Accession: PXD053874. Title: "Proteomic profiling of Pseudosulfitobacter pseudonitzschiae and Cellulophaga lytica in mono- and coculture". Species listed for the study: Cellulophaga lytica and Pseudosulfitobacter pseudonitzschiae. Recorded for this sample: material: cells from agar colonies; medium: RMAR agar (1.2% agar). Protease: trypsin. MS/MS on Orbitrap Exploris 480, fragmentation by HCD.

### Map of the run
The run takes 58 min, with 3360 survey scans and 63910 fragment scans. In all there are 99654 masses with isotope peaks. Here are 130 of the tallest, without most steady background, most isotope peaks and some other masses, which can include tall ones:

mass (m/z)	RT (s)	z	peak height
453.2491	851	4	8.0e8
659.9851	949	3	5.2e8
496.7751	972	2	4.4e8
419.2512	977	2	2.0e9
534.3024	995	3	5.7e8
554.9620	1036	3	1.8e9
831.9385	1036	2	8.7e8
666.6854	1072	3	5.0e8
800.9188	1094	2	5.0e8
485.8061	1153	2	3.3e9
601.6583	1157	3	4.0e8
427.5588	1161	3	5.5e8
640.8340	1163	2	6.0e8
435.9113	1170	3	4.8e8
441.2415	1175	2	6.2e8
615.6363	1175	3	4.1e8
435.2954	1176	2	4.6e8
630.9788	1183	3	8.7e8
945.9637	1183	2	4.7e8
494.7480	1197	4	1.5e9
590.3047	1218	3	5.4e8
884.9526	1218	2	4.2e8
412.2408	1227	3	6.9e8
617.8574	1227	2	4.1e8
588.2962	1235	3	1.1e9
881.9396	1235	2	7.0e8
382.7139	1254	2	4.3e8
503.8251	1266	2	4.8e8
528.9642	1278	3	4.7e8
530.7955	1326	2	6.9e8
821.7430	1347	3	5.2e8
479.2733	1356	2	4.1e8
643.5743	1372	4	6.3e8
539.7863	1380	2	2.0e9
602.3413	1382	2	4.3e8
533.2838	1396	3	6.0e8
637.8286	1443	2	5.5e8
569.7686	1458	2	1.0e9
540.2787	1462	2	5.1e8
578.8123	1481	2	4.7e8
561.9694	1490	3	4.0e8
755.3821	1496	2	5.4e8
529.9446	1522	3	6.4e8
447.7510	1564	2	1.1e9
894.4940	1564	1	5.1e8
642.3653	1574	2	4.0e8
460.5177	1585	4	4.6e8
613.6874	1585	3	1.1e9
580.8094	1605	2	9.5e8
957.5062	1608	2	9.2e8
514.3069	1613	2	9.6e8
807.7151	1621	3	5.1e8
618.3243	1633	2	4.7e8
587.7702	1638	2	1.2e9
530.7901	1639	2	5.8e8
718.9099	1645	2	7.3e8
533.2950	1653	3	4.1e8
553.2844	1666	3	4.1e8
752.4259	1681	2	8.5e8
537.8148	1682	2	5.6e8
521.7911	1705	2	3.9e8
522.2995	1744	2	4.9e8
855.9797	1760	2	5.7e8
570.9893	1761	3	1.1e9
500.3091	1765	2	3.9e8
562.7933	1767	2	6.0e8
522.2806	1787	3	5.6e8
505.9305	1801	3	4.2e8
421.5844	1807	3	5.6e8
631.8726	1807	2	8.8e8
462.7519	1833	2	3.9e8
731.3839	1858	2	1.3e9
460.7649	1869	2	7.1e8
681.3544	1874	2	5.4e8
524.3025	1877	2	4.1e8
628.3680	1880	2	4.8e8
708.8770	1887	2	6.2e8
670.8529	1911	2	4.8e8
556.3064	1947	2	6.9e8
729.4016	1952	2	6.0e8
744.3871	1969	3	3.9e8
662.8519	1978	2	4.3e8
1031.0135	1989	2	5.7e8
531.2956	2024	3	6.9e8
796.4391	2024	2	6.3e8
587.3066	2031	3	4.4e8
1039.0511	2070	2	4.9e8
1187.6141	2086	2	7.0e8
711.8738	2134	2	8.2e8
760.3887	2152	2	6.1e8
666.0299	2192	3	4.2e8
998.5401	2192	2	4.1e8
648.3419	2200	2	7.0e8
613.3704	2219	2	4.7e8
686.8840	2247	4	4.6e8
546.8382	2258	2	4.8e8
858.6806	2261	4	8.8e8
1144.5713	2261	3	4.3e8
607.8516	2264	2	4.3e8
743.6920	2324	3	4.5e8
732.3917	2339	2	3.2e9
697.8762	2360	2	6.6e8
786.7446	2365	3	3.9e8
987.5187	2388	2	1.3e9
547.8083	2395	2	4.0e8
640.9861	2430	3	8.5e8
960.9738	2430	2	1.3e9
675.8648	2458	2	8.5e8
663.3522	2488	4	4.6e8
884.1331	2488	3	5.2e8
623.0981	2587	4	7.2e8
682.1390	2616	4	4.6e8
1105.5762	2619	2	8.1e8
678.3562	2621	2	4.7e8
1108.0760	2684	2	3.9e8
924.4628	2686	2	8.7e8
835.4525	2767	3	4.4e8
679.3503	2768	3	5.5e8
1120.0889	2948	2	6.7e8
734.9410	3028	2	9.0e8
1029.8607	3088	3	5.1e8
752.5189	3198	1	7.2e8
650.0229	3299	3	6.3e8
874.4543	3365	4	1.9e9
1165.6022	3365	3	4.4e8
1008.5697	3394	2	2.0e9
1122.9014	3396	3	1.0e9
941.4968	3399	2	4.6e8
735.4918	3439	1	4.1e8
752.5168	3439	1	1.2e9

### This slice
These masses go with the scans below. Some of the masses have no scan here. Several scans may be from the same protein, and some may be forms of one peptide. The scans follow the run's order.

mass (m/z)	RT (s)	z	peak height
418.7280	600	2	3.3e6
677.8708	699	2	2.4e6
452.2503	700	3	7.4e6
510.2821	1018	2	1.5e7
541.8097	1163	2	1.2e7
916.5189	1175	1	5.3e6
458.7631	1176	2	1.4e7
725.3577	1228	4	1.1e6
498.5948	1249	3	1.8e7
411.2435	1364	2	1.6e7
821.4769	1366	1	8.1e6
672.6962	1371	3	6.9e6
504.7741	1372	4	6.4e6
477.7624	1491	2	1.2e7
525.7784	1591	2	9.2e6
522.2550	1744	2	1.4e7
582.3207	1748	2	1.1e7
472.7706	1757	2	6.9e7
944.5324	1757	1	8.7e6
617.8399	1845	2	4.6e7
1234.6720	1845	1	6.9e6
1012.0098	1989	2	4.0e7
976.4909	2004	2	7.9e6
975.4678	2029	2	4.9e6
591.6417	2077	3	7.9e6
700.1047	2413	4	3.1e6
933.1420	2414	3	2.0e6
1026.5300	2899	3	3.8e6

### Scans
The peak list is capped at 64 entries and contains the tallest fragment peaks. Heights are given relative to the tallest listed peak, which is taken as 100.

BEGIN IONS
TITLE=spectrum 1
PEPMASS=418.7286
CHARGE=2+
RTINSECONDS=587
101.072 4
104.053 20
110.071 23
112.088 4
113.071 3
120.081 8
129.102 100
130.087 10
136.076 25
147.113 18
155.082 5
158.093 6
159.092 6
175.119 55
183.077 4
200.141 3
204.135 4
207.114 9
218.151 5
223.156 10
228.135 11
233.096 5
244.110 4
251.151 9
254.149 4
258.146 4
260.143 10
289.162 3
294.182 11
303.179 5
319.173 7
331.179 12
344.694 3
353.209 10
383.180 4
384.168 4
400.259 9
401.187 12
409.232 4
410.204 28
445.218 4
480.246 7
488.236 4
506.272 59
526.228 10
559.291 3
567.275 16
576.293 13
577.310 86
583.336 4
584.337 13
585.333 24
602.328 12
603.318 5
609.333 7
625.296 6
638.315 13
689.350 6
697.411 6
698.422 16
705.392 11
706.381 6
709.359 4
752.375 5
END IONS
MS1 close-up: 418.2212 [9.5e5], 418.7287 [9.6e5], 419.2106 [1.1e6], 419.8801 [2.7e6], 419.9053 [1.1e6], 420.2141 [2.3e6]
Candidates: {"MKAPAYR": 0.50, "none of these": 0.50}
Annotated peaks: immonium M (104.05), immonium R-17 (112.09), immonium Y (136.08), y1-17 (158.09), y1 (175.12), b2 (260.14), y5^2 (289.16), b3 (331.18), y6-17^2 (344.69), y6^2 (353.21), y4 (506.27), y5 (577.31)

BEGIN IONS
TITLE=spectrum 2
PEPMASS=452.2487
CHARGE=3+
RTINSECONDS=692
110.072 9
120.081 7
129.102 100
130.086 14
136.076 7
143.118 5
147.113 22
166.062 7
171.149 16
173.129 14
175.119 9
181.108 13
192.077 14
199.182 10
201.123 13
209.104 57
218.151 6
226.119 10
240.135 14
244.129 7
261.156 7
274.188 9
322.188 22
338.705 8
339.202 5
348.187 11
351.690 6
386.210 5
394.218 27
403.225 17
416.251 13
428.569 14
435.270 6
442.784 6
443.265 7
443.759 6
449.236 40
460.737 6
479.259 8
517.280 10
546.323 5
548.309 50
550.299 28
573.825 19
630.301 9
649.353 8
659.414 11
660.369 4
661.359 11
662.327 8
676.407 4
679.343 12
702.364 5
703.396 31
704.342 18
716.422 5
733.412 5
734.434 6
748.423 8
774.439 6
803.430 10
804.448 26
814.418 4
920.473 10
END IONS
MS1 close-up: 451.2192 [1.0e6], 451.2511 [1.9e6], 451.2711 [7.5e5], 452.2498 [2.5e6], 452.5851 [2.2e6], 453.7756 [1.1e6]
Candidates: {"AHLLDEKVTSNK": 0.99}
Annotated peaks: immonium H (110.07), y1-18 (129.10), y1-17 (130.09), y1 (147.11), internal-VT-28 (173.13), a2 (181.11), internal-VT (201.12), b2 (209.10), y2-17 (244.13), y2 (261.16), b3 (322.19), y6^2 (338.71), y3 (348.19), y7-18^2 (394.22), y7^2 (403.23), internal-KVTS (416.25), y11^3 (428.57), b4 (435.27), y4 (449.24), y8^2 (460.74), internal-HLLD (479.26), y9^2 (517.28), y5 (548.31), b5 (550.30), y10^2 (573.83), y6 (676.41), b6 (679.34), y8 (920.47)

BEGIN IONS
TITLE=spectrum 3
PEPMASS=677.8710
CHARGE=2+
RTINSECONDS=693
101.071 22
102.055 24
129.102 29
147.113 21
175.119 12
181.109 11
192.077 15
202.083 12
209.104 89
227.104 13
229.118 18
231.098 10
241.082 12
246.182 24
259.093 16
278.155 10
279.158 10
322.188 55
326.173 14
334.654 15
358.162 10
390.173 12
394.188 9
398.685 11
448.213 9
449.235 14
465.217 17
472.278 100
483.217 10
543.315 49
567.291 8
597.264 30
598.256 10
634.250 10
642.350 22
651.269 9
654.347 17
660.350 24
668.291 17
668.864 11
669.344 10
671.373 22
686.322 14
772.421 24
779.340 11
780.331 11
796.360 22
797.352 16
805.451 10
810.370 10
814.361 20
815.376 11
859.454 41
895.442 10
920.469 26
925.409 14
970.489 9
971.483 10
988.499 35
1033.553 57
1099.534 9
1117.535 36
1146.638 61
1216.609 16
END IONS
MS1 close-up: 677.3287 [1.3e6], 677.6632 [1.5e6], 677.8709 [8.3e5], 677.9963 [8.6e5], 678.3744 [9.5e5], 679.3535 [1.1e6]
Same neutral mass as scan 2, at another charge and at about the same time. The peaks in common include scan 2's b2, b3, y1, y4 and y8.
Candidates: {"AHLLDEKVTSNK": 0.99}
Annotated peaks: immonium E (102.06), y1-18 (129.10), y1 (147.11), a2 (181.11), b2 (209.10), b3 (322.19), internal-LDE (358.16), y4 (449.24), y11^2 (642.35), prec-18^2 (668.86), y8 (920.47), y9 (1033.55), y10 (1146.64)

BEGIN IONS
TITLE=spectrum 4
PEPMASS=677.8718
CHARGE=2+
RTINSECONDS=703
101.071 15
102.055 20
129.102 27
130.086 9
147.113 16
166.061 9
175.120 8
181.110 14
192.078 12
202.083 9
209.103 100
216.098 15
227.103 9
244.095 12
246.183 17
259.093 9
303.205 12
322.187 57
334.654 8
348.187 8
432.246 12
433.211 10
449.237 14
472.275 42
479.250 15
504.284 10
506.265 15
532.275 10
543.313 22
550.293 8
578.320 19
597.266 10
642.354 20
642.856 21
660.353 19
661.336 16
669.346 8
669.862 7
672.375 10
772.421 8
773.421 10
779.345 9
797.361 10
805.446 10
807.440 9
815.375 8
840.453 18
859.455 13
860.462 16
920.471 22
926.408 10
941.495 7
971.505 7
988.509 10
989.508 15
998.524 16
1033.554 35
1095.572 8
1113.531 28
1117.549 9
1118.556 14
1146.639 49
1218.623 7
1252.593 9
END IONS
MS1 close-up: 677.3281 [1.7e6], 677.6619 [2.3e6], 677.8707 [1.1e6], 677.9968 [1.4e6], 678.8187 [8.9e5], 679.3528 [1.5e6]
The same precursor as scan 3 and at about the same time. Recurring here: scan 3's b2, b3, y1, y4, y8, y9, y10 and y11^2.
Candidates: {"AHLLDEKVTSNK": 0.99}
Annotated peaks: immonium E (102.06), y1-18 (129.10), y1-17 (130.09), y1 (147.11), a2 (181.11), b2 (209.10), b3 (322.19), y3 (348.19), y4 (449.24), b9^2 (504.28), b5 (550.29), y11^2 (642.35), y11^2+i (642.86), b6-18 (661.34), y7 (805.45), b7 (807.44), y8 (920.47), y9 (1033.55), y10 (1146.64)
Another precursor seems to contribute: NEDGTYVVSGSTK (2+, m/z 678.82): b2 (244.10), y5 (479.25), y6 (578.32), y8 (840.45), y9 (941.50), y10 (998.52)

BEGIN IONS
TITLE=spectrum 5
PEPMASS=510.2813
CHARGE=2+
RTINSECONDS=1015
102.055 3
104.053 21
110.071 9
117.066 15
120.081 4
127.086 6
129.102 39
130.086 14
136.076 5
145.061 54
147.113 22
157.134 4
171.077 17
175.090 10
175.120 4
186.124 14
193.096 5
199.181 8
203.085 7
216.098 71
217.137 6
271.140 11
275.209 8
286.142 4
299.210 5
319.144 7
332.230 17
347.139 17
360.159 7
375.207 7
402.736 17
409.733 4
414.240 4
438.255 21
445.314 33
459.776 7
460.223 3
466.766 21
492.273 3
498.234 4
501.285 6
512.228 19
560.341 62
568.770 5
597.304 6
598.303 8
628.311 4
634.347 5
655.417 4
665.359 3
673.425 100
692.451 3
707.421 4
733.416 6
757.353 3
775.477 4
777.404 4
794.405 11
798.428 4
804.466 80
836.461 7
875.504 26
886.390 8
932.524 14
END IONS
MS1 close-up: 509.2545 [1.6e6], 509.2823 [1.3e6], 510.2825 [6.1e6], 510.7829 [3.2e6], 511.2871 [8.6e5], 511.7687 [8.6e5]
Candidates: {"SGAMIDLGKK": 0.99}
Annotated peaks: immonium M (104.05), a2 (117.07), y1-18 (129.10), y1-17 (130.09), b2 (145.06), y1 (147.11), internal-AM-28 (175.09), internal-GK (186.12), internal-AM (203.09), b3 (216.10), y2 (275.21), internal-DLG (286.14), internal-LGK (299.21), a4 (319.14), y3 (332.23), b4 (347.14), internal-MID (360.16), y7^2 (402.74), y8^2 (438.26), y4 (445.31), b5 (460.22), y9^2 (466.77), y5 (560.34), y6-18 (655.42), y6 (673.43), y7 (804.47), y8 (875.50), y9 (932.52)

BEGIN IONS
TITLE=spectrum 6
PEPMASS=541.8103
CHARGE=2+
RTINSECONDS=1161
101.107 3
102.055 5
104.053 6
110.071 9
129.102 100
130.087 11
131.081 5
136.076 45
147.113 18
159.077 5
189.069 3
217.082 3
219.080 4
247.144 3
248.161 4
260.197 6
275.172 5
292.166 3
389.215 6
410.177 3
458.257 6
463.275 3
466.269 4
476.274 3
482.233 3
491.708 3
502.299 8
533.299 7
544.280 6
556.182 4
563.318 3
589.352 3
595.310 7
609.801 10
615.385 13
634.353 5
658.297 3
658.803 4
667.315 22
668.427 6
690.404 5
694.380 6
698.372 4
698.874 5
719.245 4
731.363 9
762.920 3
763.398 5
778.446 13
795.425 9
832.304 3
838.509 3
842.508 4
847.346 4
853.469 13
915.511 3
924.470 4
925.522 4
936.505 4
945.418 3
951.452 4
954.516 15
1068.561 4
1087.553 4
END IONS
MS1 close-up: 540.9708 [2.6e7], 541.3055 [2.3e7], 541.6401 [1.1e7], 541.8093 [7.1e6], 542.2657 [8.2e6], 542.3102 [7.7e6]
Candidates: {"KTYTLSELK": 0.99}
Annotated peaks: a1 (101.11), immonium E (102.06), y1-18 (129.10), y1-17 (130.09), immonium Y (136.08), y1 (147.11), y2 (260.20), y4-18 (458.26), y4 (476.27), prec-17^2 (533.30), y5 (589.35), y6 (690.40), b6 (694.38), y7 (853.47), b8 (936.51), y8 (954.52)
Another precursor seems to contribute: YKDMGDHYLLNGAK (3+, m/z 542.27): y3 (275.17), b2 (292.17), y4 (389.22), y5 (502.30), y6 (615.39), y7 (778.45), b7 (847.35), y8 (915.51), y10 (1087.55)

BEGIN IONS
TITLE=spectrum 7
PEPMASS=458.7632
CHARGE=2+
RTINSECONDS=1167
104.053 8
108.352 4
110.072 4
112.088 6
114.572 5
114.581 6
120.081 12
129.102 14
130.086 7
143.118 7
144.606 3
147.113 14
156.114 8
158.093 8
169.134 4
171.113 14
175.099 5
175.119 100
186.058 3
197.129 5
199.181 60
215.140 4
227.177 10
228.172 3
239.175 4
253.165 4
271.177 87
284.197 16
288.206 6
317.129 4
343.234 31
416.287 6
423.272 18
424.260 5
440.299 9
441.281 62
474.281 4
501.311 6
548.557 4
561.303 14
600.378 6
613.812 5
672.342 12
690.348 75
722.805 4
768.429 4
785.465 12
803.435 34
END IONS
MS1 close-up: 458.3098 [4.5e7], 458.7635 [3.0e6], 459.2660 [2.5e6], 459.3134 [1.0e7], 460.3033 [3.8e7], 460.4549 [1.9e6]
Candidates: {"IIESMPVK": 0.99}
Annotated peaks: immonium M (104.05), y1-18 (129.10), y1-17 (130.09), y1 (147.11), a2 (199.18), b2 (227.18), y2-18 (228.17), y3 (343.23), y4 (474.28), y5 (561.30), y6-18 (672.34), y6 (690.35), y7 (803.44)

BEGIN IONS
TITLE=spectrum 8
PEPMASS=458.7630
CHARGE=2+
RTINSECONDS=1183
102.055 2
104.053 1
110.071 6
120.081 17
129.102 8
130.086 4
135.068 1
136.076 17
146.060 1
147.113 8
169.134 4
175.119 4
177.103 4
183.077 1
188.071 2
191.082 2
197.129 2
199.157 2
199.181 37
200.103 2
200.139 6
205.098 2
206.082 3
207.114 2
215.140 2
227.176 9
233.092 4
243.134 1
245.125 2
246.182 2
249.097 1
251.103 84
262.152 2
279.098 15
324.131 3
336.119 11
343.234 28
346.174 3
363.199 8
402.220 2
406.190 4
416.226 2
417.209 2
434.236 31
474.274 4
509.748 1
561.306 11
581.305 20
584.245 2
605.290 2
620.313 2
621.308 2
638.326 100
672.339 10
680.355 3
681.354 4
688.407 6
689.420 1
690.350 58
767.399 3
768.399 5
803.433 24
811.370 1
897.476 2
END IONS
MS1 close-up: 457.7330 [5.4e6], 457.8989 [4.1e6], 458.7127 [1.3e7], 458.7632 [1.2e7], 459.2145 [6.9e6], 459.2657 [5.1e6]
The same precursor as scan 7 and at about the same time. Shared peaks include scan 7's b2, y1, y3, y4, y5, y6 and y7.
Candidates: {"IIESMPVK": 0.99}
Annotated peaks: immonium E (102.06), immonium M (104.05), y1-18 (129.10), y1-17 (130.09), y1 (147.11), a2 (199.18), b2 (227.18), y2 (246.18), y3 (343.23), y7^2 (402.22), y4 (474.27), y5 (561.31), y6-18 (672.34), y6 (690.35), y7 (803.43)
Another precursor seems to contribute: DYGFATSR (2+, m/z 458.71): y1 (175.12), y2 (262.15), b2 (279.10), b3 (336.12), y3 (363.20), y4 (434.24), y5 (581.31), y6 (638.33)

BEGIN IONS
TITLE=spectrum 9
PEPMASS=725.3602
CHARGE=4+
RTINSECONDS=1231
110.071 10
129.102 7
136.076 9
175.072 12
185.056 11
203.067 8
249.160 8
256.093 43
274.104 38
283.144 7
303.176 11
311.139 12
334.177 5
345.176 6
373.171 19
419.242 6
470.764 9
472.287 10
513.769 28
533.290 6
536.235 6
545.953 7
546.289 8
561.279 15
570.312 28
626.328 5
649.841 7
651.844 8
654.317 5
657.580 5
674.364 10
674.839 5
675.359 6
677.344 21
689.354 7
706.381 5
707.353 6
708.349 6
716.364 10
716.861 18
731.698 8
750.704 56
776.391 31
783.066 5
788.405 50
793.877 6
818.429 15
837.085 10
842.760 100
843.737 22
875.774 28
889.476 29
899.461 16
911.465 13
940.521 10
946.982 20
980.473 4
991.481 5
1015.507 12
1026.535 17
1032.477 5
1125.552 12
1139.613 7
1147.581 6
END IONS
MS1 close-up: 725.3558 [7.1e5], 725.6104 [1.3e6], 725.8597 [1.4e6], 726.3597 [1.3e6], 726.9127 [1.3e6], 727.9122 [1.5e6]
Candidates: {"DSAVYIGYHAADSHISRDPNKEPISR": 0.99}
Annotated peaks: immonium H (110.07), immonium Y (136.08), a2 (175.07), b2-18 (185.06), b2 (203.07), b3-18 (256.09), b3 (274.10), internal-AVY (334.18), a4 (345.18), b4 (373.17), y8^2 (470.76), y4 (472.29), b5 (536.24), y14^3 (545.95), y14^3+i (546.29), y11^2 (649.84), y24^4 (674.84), y18^3 (677.34), y12^2 (706.38), y19^3 (731.70), y20^3 (750.70), y21^3 (788.41), y14^2 (818.43), y22^3 (842.76), y23^3 (875.77), y24^3 (899.46), y16^2 (911.47), y8 (940.52), y17^2 (946.98), y18^2 (1015.51), y20^2 (1125.55)

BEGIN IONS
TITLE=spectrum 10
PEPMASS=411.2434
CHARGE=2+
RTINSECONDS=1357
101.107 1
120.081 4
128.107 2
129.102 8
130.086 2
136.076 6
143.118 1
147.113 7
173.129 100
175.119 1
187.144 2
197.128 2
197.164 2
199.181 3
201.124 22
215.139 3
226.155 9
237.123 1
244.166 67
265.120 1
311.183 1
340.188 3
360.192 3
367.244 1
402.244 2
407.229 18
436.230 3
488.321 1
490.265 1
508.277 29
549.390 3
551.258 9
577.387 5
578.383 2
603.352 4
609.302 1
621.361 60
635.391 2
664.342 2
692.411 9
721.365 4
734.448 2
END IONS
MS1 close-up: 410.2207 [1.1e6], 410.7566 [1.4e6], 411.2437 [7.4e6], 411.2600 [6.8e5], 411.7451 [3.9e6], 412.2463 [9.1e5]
Candidates: {"SLITYPK": 0.99}
Annotated peaks: immonium K (101.11), y1-18 (129.10), y1-17 (130.09), immonium Y (136.08), y1 (147.11), a2 (173.13), internal-IT-28 (187.14), internal-IT-18 (197.13), b2 (201.12), internal-IT (215.14), y2-18 (226.16), internal-TY-28 (237.12), y2 (244.17), internal-TY (265.12), y5^2 (311.18), y3 (407.23), y4-18 (490.27), y4 (508.28), y5-18 (603.35), y5 (621.36), y6 (734.45)

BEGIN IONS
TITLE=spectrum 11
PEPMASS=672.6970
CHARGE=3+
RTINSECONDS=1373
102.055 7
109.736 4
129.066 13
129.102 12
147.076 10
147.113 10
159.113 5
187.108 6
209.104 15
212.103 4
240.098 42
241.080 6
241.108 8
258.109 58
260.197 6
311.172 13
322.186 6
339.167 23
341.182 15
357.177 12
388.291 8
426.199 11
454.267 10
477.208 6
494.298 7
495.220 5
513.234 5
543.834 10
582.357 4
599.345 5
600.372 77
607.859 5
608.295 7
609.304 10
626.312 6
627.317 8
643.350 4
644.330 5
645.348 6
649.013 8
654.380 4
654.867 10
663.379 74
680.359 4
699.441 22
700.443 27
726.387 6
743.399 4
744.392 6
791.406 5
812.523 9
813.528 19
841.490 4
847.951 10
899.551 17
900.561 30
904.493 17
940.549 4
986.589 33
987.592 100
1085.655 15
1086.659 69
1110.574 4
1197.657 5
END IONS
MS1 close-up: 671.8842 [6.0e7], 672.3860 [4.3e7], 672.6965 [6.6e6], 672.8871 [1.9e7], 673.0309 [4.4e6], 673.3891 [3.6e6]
Relative to scan 4, this peptide measures about 661.34 Da heavier. The peaks in common include that scan's b2 and b3. Shifted by that mass: scan 4's y4 to 1110.57 (y9 here).
Candidates: {"AHLLDEKVTSNKNMFIR": 0.90}
Annotated peaks: immonium E (102.06), b2 (209.10), b3 (322.19), y16^3 (649.01), y5 (680.36), b14^2 (791.41), y14^2 (847.95), y15^2 (904.49), y9 (1110.57)
Another precursor seems to contribute: EQVSSLVPDKIK (2+, m/z 671.88): y1 (147.11), b2 (258.11), y2 (260.20), b3 (357.18), y3 (388.29), y5 (600.37), b6 (644.33), y6 (699.44), b7 (743.40), y7 (812.52), y9 (986.59), y10 (1085.66)

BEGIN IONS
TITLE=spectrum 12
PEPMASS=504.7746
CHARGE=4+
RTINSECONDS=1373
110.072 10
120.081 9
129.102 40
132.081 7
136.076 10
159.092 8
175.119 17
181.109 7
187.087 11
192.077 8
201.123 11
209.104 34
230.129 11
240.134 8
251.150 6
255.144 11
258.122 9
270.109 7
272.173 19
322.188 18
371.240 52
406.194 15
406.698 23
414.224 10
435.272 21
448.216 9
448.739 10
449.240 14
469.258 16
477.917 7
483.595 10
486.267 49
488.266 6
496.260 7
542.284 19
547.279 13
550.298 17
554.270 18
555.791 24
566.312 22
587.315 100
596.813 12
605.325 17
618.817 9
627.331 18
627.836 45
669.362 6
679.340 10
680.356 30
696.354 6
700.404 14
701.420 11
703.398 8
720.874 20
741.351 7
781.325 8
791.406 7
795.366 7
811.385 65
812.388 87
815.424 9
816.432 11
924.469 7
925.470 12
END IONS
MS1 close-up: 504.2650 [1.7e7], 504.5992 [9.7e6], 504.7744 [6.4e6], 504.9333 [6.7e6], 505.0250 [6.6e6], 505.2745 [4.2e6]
The same neutral mass as scan 11, at another charge and at about the same time. Shared peaks include that scan's b2, b3, b14^2 and y5.
Candidates: {"AHLLDEKVTSNKNMFIR": 0.99}
Annotated peaks: immonium H (110.07), immonium F (120.08), y1 (175.12), a2 (181.11), b2 (209.10), b3 (322.19), b4 (435.27), y8-18^2 (496.26), y9-17^2 (547.28), b5 (550.30), y9^2 (555.79), y4 (566.31), y10-17^2 (596.81), y10^2 (605.33), b6 (679.34), y5 (680.36), b14^2 (791.41)
Another precursor seems to contribute: AWRQPGDITDVPR (3+, m/z 504.26): b2 (258.12), y2 (272.17), y3 (371.24), b3 (414.22), y4 (486.27), b4 (542.28), y5 (587.32), b6 (696.35), y6 (700.40), b7 (811.39), y7 (815.42), b8 (924.47)

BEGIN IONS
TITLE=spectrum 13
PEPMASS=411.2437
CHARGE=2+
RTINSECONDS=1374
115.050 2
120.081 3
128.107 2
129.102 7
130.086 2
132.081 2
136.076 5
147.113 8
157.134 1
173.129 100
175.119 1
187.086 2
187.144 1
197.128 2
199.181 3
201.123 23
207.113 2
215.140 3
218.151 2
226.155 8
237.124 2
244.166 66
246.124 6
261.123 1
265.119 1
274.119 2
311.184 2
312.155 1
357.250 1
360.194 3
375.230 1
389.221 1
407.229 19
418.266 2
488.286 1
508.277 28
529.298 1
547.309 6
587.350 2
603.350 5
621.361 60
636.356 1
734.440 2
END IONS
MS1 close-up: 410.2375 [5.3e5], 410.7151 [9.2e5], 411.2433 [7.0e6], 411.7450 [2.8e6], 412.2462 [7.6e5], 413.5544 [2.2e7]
Same precursor as scan 10 and at about the same time. Shared peaks include scan 10's b2, y1, y2, y3, y4, y5, y5^2 and y6.
Candidates: {"SLITYPK": 0.99}
Annotated peaks: y1-18 (129.10), y1-17 (130.09), immonium Y (136.08), y1 (147.11), a2 (173.13), internal-IT-28 (187.14), internal-IT-18 (197.13), b2 (201.12), internal-IT (215.14), y2-18 (226.16), internal-TY-28 (237.12), y2 (244.17), internal-YP (261.12), internal-TY (265.12), y5^2 (311.18), y3-18 (389.22), y3 (407.23), y4 (508.28), y5-18 (603.35), y5 (621.36), y6 (734.44)

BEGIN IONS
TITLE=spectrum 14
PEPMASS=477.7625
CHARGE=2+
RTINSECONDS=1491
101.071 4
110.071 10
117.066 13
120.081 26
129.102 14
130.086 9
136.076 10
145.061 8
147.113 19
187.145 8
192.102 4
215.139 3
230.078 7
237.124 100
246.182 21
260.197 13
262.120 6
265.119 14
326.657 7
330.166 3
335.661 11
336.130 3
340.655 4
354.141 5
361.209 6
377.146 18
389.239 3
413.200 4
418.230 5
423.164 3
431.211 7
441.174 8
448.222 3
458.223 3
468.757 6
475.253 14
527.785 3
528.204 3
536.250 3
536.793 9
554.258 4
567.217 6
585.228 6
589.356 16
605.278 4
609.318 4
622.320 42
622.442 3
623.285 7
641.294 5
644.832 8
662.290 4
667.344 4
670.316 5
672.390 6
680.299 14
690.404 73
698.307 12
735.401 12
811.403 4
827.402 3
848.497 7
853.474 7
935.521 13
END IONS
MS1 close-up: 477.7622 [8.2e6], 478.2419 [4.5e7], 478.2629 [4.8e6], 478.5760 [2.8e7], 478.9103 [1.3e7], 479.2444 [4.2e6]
Compared with scan 6, this peptide measures about 128.10 Da lighter. Recurring here: that scan's y1, y2, y5, y6 and y7.
Candidates: {"TYTLSELK": 0.99}
Annotated peaks: y1-18 (129.10), y1-17 (130.09), immonium Y (136.08), y1 (147.11), internal-TL-28 (187.15), internal-TL (215.14), a2 (237.12), y2 (260.20), b2 (265.12), internal-LSE (330.17), y3 (389.24), y7-18^2 (418.23), internal-TLSE (431.21), prec-18^2 (468.76), y5 (589.36), y6-18 (672.39), y6 (690.40), y7 (853.47)
Another precursor seems to contribute: GSDTHSLIFNDVK (3+, m/z 478.24): b2 (145.06), y2 (246.18), y3 (361.21), y4 (475.25), b6 (585.23), y5 (622.32), b7 (698.31), y6 (735.40), y8 (935.52)

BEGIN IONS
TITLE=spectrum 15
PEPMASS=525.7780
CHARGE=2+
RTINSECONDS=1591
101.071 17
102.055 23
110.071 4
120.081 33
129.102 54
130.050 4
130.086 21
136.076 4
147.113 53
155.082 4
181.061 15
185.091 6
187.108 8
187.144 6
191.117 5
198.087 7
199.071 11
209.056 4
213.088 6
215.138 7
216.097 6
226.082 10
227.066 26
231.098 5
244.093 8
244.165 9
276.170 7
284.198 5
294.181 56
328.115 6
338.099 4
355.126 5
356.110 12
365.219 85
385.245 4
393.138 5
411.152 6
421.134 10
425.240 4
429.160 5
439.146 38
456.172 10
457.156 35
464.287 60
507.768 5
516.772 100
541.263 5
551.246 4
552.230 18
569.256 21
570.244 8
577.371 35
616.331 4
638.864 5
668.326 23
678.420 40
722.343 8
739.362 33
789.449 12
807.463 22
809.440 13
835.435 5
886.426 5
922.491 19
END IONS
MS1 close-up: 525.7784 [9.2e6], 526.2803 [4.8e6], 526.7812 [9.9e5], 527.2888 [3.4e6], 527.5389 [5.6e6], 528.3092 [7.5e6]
Candidates: {"QDETLVAFK": 0.99}
Annotated peaks: a1 (101.07), immonium E (102.06), immonium F (120.08), y1-18 (129.10), y1-17 (130.09), y1 (147.11), internal-TL-28 (187.14), internal-ET-18 (213.09), internal-TL (215.14), a2 (216.10), b2-18 (226.08), b2-17 (227.07), internal-ET (231.10), b2 (244.09), y2-18 (276.17), internal-LVA (284.20), y2 (294.18), b3-18 (355.13), b3-17 (356.11), y3 (365.22), internal-TLVA (385.25), b4-18 (456.17), b4-17 (457.16), y4 (464.29), prec-18^2 (516.77), b5-18 (569.26), b5-17 (570.24), y5 (577.37), b6-18 (668.33), y6 (678.42), b7-18 (739.36), y7-18 (789.45), y7 (807.46), b8-18 (886.43), y8 (922.49)

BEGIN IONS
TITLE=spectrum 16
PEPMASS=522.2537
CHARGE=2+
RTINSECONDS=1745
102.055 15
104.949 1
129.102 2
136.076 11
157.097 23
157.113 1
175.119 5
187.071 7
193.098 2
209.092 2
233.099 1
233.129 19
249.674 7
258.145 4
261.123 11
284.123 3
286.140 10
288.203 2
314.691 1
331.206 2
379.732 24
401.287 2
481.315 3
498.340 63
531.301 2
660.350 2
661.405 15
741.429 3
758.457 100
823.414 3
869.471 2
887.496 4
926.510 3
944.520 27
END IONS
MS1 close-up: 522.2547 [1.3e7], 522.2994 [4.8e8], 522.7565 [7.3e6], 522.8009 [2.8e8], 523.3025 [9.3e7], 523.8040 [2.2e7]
Candidates: {"GYYEVWAR": 0.80, "none of these": 0.20}
Annotated peaks: immonium E (102.06), immonium Y (136.08), y1 (175.12), a2 (193.10), y4 (531.30), y5 (660.35), y6 (823.41)

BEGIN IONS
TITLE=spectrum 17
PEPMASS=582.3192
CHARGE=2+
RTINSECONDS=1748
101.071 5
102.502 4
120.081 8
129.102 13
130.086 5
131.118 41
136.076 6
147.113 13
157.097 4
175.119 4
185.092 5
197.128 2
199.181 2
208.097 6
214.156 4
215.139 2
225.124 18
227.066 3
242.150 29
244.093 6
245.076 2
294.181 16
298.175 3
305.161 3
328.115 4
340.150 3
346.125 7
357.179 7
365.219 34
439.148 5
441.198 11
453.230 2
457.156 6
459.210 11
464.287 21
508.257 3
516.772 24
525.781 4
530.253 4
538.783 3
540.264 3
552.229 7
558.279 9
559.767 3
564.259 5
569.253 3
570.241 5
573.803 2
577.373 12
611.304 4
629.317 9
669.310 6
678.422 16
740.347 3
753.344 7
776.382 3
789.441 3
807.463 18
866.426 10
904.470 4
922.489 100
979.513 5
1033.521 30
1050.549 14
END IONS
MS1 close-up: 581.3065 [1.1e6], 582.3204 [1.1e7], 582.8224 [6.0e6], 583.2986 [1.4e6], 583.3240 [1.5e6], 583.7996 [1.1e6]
Compared with scan 15, the neutral mass is about 113.08 Da heavier. The peaks in common include scan 15's y1, y2, y3, y4, y5, y6, y7 and y8. Shifted by that mass: scan 15's b2 to 357.18 (b3 here).
Candidates: {"LQDETLVAFK": 0.99}
Annotated peaks: immonium Q (101.07), immonium F (120.08), y1-18 (129.10), y1-17 (130.09), y1 (147.11), internal-TL-18 (197.13), a2 (214.16), internal-TL (215.14), b2-17 (225.12), internal-DE-18 (227.07), b2 (242.15), internal-QD (244.09), internal-DE (245.08), y2 (294.18), internal-DET-18 (328.12), b3-17 (340.15), internal-DET (346.13), b3 (357.18), y3 (365.22), internal-DETL (459.21), y4 (464.29), y9-18^2 (516.77), y9^2 (525.78), b5-18 (569.25), b5-17 (570.24), prec-17^2 (573.80), y5 (577.37), y6 (678.42), y7 (807.46), y8 (922.49), y9-17 (1033.52), y9 (1050.55)

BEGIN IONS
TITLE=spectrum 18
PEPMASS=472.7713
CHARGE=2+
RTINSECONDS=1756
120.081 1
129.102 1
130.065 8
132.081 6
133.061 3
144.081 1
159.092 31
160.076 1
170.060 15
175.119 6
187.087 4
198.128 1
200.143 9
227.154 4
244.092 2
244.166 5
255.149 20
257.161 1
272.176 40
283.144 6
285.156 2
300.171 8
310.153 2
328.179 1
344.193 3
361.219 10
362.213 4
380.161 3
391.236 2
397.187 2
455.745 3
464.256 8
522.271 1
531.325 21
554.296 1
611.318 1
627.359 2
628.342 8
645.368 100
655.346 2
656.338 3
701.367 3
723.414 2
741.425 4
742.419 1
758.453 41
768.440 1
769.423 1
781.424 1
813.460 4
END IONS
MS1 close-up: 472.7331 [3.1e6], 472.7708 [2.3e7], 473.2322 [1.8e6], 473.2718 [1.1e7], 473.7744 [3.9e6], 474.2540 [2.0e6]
Candidates: {"WLNGISVR": 0.99}
Annotated peaks: immonium W (159.09), y1 (175.12), y2-17 (257.16), a2 (272.18), internal-LNG (285.16), b2 (300.17), y3-17 (344.19), y3 (361.22), b3-17 (397.19), prec-17^2 (464.26), y5 (531.33), y6-18 (627.36), y6-17 (628.34), y6 (645.37), y7-17 (741.43), y7 (758.45)

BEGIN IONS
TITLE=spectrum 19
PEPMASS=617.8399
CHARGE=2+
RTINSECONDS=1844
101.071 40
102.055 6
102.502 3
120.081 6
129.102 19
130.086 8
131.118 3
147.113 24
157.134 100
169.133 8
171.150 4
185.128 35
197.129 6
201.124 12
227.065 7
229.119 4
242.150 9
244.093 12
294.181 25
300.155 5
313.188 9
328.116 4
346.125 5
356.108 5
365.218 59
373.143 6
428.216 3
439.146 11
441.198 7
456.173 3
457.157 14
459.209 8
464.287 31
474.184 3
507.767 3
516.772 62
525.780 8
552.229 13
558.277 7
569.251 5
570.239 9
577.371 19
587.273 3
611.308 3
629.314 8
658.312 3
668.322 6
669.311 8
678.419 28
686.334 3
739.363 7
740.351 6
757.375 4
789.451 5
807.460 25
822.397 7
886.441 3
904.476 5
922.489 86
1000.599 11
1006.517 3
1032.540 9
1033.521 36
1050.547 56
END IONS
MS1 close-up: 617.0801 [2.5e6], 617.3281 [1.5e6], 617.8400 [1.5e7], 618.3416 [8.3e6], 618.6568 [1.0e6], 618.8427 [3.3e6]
Compared with scan 17, the neutral mass is about 71.04 Da heavier. Recurring here: scan 17's y3, y4, y5, y6, y7, y8, y9 and y9^2. Shifted by that mass: scan 17's b2 to 313.19 (b3 here), b3 to 428.22 (b4 here).
Candidates: {"ALQDETLVAFK": 0.99}
Annotated peaks: immonium Q (101.07), immonium E (102.06), immonium F (120.08), y1-18 (129.10), y1-17 (130.09), y1 (147.11), a2 (157.13), b2 (185.13), internal-LQ (242.15), internal-QD (244.09), y2 (294.18), b3 (313.19), internal-DET-18 (328.12), internal-DET (346.13), y3 (365.22), b4 (428.22), internal-DETL (459.21), y4 (464.29), internal-QDET (474.18), y9-18^2 (516.77), y9^2 (525.78), y5 (577.37), y6 (678.42), y7-18 (789.45), y7 (807.46), y8-18 (904.48), y8 (922.49), y9-18 (1032.54), y9-17 (1033.52), y9 (1050.55)

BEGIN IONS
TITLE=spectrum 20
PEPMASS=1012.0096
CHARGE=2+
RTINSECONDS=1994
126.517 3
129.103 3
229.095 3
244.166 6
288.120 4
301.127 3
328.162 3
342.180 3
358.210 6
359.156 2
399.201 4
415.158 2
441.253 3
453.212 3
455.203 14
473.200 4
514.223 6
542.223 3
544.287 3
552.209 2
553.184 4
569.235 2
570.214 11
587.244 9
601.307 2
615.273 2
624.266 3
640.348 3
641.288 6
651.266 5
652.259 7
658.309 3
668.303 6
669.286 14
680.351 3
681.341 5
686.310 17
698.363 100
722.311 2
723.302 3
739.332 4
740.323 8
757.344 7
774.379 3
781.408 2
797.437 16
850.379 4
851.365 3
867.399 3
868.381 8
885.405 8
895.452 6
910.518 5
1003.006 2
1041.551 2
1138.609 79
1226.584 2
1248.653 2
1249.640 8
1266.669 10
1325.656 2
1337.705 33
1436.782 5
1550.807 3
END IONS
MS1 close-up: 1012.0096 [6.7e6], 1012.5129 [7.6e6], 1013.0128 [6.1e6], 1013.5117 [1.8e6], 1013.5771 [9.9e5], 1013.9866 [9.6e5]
Candidates: {"ATDANNVAQPMLVPGWNPK": 0.99}
Annotated peaks: y1-18 (129.10), internal-NN (229.10), y2 (244.17), b3 (288.12), internal-NNV (328.16), y3 (358.21), b4 (359.16), internal-ANNV (399.20), internal-DANN (415.16), internal-PMLV (441.25), internal-PGWN (455.20), b5 (473.20), y4 (544.29), b6-18 (569.24), b6-17 (570.21), b6 (587.24), y5 (601.31), b7-18 (668.30), b7-17 (669.29), y6-17 (681.34), b7 (686.31), y6 (698.36), b8-18 (739.33), b8-17 (740.32), b8 (757.34), y7 (797.44), b9-18 (867.40), b9-17 (868.38), b9 (885.41), y8 (910.52), prec-18^2 (1003.01), y9 (1041.55), y10 (1138.61), b12 (1226.58), y11-17 (1249.64), y11 (1266.67), b13 (1325.66), y12 (1337.71), y13 (1436.78), y14 (1550.81)

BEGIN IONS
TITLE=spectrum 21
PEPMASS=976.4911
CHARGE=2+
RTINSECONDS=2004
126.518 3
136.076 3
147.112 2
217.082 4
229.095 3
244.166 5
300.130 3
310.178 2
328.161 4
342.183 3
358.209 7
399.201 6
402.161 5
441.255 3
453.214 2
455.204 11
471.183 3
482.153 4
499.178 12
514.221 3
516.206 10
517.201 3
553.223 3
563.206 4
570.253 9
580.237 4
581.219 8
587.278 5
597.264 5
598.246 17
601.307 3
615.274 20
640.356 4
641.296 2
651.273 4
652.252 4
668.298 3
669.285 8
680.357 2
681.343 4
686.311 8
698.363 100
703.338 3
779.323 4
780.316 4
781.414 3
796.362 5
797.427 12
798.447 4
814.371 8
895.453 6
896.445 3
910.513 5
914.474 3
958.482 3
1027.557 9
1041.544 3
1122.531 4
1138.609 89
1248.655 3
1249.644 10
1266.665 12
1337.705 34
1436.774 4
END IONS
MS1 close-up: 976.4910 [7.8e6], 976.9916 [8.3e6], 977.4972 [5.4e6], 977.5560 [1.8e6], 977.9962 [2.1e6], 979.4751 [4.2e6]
Against scan 20, the neutral mass is about 71.04 Da lighter. Shared peaks include that scan's y6, y7, y8, y9, y10, y11, y12 and y13. Moved by the same mass: that scan's b3 to 217.08 (b2 here), b5 to 402.16 (b4 here), b6 to 516.21 (b5 here), b7 to 615.27 (b6 here), b8 to 686.31 (b7 here).
Candidates: {"TDANNVAQPMLVPGWNPK": 0.99}
Annotated peaks: y1 (147.11), b2 (217.08), internal-NN (229.10), y2 (244.17), internal-ANN (300.13), internal-NNV (328.16), internal-PML (342.18), y3 (358.21), internal-ANNV (399.20), b4 (402.16), internal-PMLV (441.26), internal-PGWN (455.20), b5-17 (499.18), b5 (516.21), a6 (587.28), b6-18 (597.26), b6-17 (598.25), y5 (601.31), b6 (615.27), b7-18 (668.30), b7-17 (669.29), y6-17 (681.34), b7 (686.31), y6 (698.36), b8-18 (796.36), y7 (797.43), b8 (814.37), y8 (910.51), y9 (1041.54), y10 (1138.61), y11-17 (1249.64), y11 (1266.67), y12 (1337.71), y13 (1436.77)

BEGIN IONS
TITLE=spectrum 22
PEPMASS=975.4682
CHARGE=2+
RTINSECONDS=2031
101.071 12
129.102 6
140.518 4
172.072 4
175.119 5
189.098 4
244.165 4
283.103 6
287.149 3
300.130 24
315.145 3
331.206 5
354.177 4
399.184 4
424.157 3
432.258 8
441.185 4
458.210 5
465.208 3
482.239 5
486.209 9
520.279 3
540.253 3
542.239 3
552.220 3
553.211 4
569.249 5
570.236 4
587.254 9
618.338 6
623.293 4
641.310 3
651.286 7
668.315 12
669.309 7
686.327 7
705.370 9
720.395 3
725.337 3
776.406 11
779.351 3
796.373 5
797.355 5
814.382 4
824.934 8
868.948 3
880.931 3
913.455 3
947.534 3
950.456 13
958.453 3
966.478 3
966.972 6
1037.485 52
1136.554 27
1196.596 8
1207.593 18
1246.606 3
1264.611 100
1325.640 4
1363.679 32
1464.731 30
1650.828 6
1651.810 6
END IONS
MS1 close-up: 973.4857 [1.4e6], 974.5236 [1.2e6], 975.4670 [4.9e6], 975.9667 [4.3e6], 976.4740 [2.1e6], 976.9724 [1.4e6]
Candidates: {"GNQWTVGAVSC[+71.0371]ASWTGVR": 0.90}
Annotated peaks: immonium Q (101.07), b2 (172.07), y1 (175.12), b3-17 (283.10), internal-QW-28 (287.15), b3 (300.13), internal-QW (315.15), y3 (331.21), y4 (432.26), b4 (486.21), b5-18 (569.25), b5-17 (570.24), b5 (587.25), y5 (618.34), b6-18 (668.32), b6-17 (669.31), b6 (686.33), y6 (705.37), b7-18 (725.34), y7 (776.41), b8-18 (796.37), b8-17 (797.36), b8 (814.38), y16-18^2 (880.93), b9 (913.46), y8 (950.46), y9 (1037.49), y10 (1136.55), y11 (1207.59), y12-18 (1246.61), y12 (1264.61), y13 (1363.68), y14 (1464.73), y15 (1650.83)

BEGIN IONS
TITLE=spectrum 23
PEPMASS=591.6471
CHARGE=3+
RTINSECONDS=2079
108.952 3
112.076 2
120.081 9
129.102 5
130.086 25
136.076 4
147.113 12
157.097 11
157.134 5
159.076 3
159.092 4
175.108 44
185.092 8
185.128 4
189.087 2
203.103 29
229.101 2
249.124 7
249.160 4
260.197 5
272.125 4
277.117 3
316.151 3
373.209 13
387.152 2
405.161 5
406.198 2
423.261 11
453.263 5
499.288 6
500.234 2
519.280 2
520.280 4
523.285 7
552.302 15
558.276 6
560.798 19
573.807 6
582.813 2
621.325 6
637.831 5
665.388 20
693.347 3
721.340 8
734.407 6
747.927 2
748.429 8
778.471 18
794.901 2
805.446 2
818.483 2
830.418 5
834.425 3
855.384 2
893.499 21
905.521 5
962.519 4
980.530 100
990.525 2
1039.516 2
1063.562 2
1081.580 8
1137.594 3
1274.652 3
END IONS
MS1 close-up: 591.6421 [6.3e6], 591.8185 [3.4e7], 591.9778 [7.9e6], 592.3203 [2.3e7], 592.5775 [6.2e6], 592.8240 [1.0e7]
Candidates: {"LAWQHFNAAITFPEK": 0.90}
Annotated peaks: immonium F (120.08), y1-18 (129.10), y1-17 (130.09), y1 (147.11), a2 (157.13), immonium W (159.09), b2 (185.13), y3 (373.21), y4 (520.28), y5 (621.33), y11^2 (637.83), y12-17^2 (693.35), y6 (734.41), y13^2 (794.90), y7 (805.45), y14^2 (830.42), y9 (990.53), b9 (1039.52), y10 (1137.59), y11 (1274.65)
Another precursor seems to contribute: TTSDLLEYIK (2+, m/z 591.82): b2 (203.10), y2 (260.20), b4 (405.16), y3 (423.26), y4 (552.30), y5 (665.39), y6 (778.47), y7 (893.50), y8 (980.53), y9 (1081.58)

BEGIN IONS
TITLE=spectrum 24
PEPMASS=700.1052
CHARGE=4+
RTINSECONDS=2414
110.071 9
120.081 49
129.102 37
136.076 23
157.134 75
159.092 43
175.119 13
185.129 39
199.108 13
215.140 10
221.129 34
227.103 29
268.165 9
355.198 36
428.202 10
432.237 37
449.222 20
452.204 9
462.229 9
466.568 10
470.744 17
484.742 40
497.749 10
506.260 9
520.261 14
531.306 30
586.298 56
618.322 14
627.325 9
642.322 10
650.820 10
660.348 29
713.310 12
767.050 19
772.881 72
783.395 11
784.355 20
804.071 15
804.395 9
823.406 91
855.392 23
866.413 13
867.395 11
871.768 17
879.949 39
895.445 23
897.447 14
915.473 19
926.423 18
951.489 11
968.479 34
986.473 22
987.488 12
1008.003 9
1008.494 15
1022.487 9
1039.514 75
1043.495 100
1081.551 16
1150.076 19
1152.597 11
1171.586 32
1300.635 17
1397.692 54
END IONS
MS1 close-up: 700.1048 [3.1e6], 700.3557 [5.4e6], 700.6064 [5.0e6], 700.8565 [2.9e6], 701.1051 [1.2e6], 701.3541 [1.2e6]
Compared with scan 23, this peptide measures about 1024.47 Da heavier. Shared peaks include that scan's b2 and b9. Moved by the same mass, divided by the ion's charge: that scan's y1 to 1171.59 (y9 here), y3 to 1397.69 (y11 here), y11^2 to 1150.08 (y19^2 here).
Candidates: {"LAWQHFNAAITFPEKGYYEVWAR": 0.99}
Annotated peaks: immonium H (110.07), immonium F (120.08), immonium Y (136.08), a2 (157.13), immonium W (159.09), y1 (175.12), b2 (185.13), internal-PE-28 (199.11), internal-IT (215.14), internal-PE (227.10), internal-PEK (355.20), y3 (432.24), b7^2 (449.22), internal-WQH (452.20), y11^3 (466.57), b8^2 (484.74), b9^2 (520.26), y4 (531.31), y9^2 (586.30), b5-18 (618.32), b11^2 (627.33), y10^2 (650.82), y5 (660.35), y19^3 (767.05), y12^2 (772.88), b6 (783.40), y6 (823.41), y21^3 (871.77), y14^2 (879.95), y22^3 (895.45), b7 (897.45), y15^2 (915.47), b8 (968.48), y7 (986.47), y17^2 (1008.00), b9-17 (1022.49), b9 (1039.51), y8 (1043.50), y18^2 (1081.55), y19^2 (1150.08), b10 (1152.60), y9 (1171.59), y10 (1300.64), y11 (1397.69)

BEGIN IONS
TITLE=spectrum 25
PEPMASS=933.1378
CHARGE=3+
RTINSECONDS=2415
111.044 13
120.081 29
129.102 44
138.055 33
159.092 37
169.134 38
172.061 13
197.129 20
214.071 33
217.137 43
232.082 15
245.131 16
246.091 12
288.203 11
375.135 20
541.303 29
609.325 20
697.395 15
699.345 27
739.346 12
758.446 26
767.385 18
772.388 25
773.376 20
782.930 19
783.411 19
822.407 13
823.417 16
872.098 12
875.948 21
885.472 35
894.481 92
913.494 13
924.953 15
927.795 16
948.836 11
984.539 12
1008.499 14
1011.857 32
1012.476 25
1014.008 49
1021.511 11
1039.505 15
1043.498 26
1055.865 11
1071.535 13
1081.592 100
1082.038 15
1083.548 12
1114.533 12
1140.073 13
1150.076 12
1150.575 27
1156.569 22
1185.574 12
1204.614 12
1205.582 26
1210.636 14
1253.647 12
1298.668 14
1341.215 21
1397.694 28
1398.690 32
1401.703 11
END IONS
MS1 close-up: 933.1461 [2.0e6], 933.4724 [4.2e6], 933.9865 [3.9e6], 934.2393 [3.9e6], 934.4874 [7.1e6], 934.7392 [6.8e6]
The same neutral mass as scan 24, at another charge and at about the same time. Recurring here: scan 24's b9, y6, y8, y11 and y19^2.
Candidates: {"LAWQHFNAAITFPEKGYYEVWAR": 0.90}
Annotated peaks: immonium F (120.08), immonium W (159.09), y11^2 (699.35), y6 (823.42), b9-18 (1021.51), b9 (1039.51), y8 (1043.50), y19^2 (1150.08), y19^2+i (1150.58), y20-17^2 (1205.58), b11 (1253.65), y11 (1397.69), y11+i (1398.69)

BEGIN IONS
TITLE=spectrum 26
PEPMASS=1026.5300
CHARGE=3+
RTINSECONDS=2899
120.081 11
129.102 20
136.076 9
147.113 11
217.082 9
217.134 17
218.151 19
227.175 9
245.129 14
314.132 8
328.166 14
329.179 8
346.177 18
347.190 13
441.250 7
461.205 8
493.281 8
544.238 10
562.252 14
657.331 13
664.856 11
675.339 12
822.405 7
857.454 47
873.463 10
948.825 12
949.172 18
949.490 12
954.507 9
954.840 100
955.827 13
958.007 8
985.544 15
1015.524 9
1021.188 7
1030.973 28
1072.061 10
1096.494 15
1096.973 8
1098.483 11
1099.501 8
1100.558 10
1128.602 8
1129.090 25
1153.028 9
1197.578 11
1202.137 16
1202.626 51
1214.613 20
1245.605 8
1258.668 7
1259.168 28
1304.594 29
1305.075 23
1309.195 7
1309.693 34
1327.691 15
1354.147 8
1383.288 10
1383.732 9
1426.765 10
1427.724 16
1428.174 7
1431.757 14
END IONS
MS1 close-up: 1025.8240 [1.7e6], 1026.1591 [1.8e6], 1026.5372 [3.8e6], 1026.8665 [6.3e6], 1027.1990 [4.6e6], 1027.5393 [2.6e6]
Candidates: {"TDPFTLFNLDKEMVVLNDKPWNIEAK": 0.99}
Annotated peaks: immonium F (120.08), y1-18 (129.10), y1 (147.11), b2 (217.08), y2 (218.15), b3 (314.13), internal-PFT-18 (328.17), y3-18 (329.18), internal-PFT (346.18), y3 (347.19), b4 (461.21), y8^2 (493.28), b5-18 (544.24), b5 (562.25), b6-18 (657.33), b6 (675.34), b7 (822.41), y7 (857.45), y24^3 (954.51), y8 (985.54), y9 (1100.56), y19^2 (1128.60), y10-17 (1197.58), y20^2 (1202.14), y10 (1214.61), y21^2 (1258.67), y22^2 (1309.20), y11-18 (1309.69), y11 (1327.69), y12 (1426.77)

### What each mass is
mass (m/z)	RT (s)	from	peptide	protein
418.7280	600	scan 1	MKAPAYR (only a guess)	Sulfite oxidase (F0RCT7), if the peptide is right
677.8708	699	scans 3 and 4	AHLLDEKVTSNK	Sulfite oxidase (F0RCT7)
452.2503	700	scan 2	AHLLDEKVTSNK	Sulfite oxidase (F0RCT7)
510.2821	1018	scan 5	SGAMIDLGKK	Sulfite oxidase (F0RCT7)
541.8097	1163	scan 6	KTYTLSELK	Sulfite oxidase (F0RCT7)
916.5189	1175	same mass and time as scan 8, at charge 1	IIESMPVK	Sulfite oxidase (F0RCT7)
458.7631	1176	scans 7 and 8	IIESMPVK	Sulfite oxidase (F0RCT7)
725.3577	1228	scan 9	DSAVYIGYHAADSHISRDPNKEPISR	Sulfite oxidase (F0RCT7)
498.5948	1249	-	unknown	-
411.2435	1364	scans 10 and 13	SLITYPK	Sulfite oxidase (F0RCT7)
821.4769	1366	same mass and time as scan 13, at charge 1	SLITYPK	Sulfite oxidase (F0RCT7)
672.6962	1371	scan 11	AHLLDEKVTSNKNMFIR	Sulfite oxidase (F0RCT7)
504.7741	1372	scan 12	AHLLDEKVTSNKNMFIR	Sulfite oxidase (F0RCT7)
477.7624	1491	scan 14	TYTLSELK	Sulfite oxidase (F0RCT7)
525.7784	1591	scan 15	QDETLVAFK	Sulfite oxidase (F0RCT7)
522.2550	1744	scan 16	GYYEVWAR (uncertain)	Sulfite oxidase (F0RCT7), if the peptide is right
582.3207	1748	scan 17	LQDETLVAFK	Sulfite oxidase (F0RCT7)
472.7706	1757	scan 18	WLNGISVR	Sulfite oxidase (F0RCT7)
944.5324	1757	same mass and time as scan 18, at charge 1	WLNGISVR	Sulfite oxidase (F0RCT7)
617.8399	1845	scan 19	ALQDETLVAFK	Sulfite oxidase (F0RCT7)
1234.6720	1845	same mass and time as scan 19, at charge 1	ALQDETLVAFK	Sulfite oxidase (F0RCT7)
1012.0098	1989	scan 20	ATDANNVAQPMLVPGWNPK	Sulfite oxidase (F0RCT7)
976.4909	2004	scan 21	TDANNVAQPMLVPGWNPK	Sulfite oxidase (F0RCT7)
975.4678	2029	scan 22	GNQWTVGAVSC[+71.0371]ASWTGVR	Sulfite oxidase (F0RCT7)
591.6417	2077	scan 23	LAWQHFNAAITFPEK	Sulfite oxidase (F0RCT7)
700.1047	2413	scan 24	LAWQHFNAAITFPEKGYYEVWAR	Sulfite oxidase (F0RCT7)
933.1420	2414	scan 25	LAWQHFNAAITFPEKGYYEVWAR	Sulfite oxidase (F0RCT7)
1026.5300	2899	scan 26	TDPFTLFNLDKEMVVLNDKPWNIEAK	Sulfite oxidase (F0RCT7)

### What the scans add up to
- Scans 2, 3, 4, 5, 6, 7, 8, 9, 10, 11, 12, 13, 14, 15, 17, 18, 19, 20, 21, 22, 23, 24, 25 and 26: 18 peptides of Sulfite oxidase (Celly_3002, F0RCT7). These scans cover residues 41-83, 110-118, 146-163, 175-200, 207-217, 246-253, 287-311 and 350-391 of its 406 residues. Scans 1 and 16 may belong here too.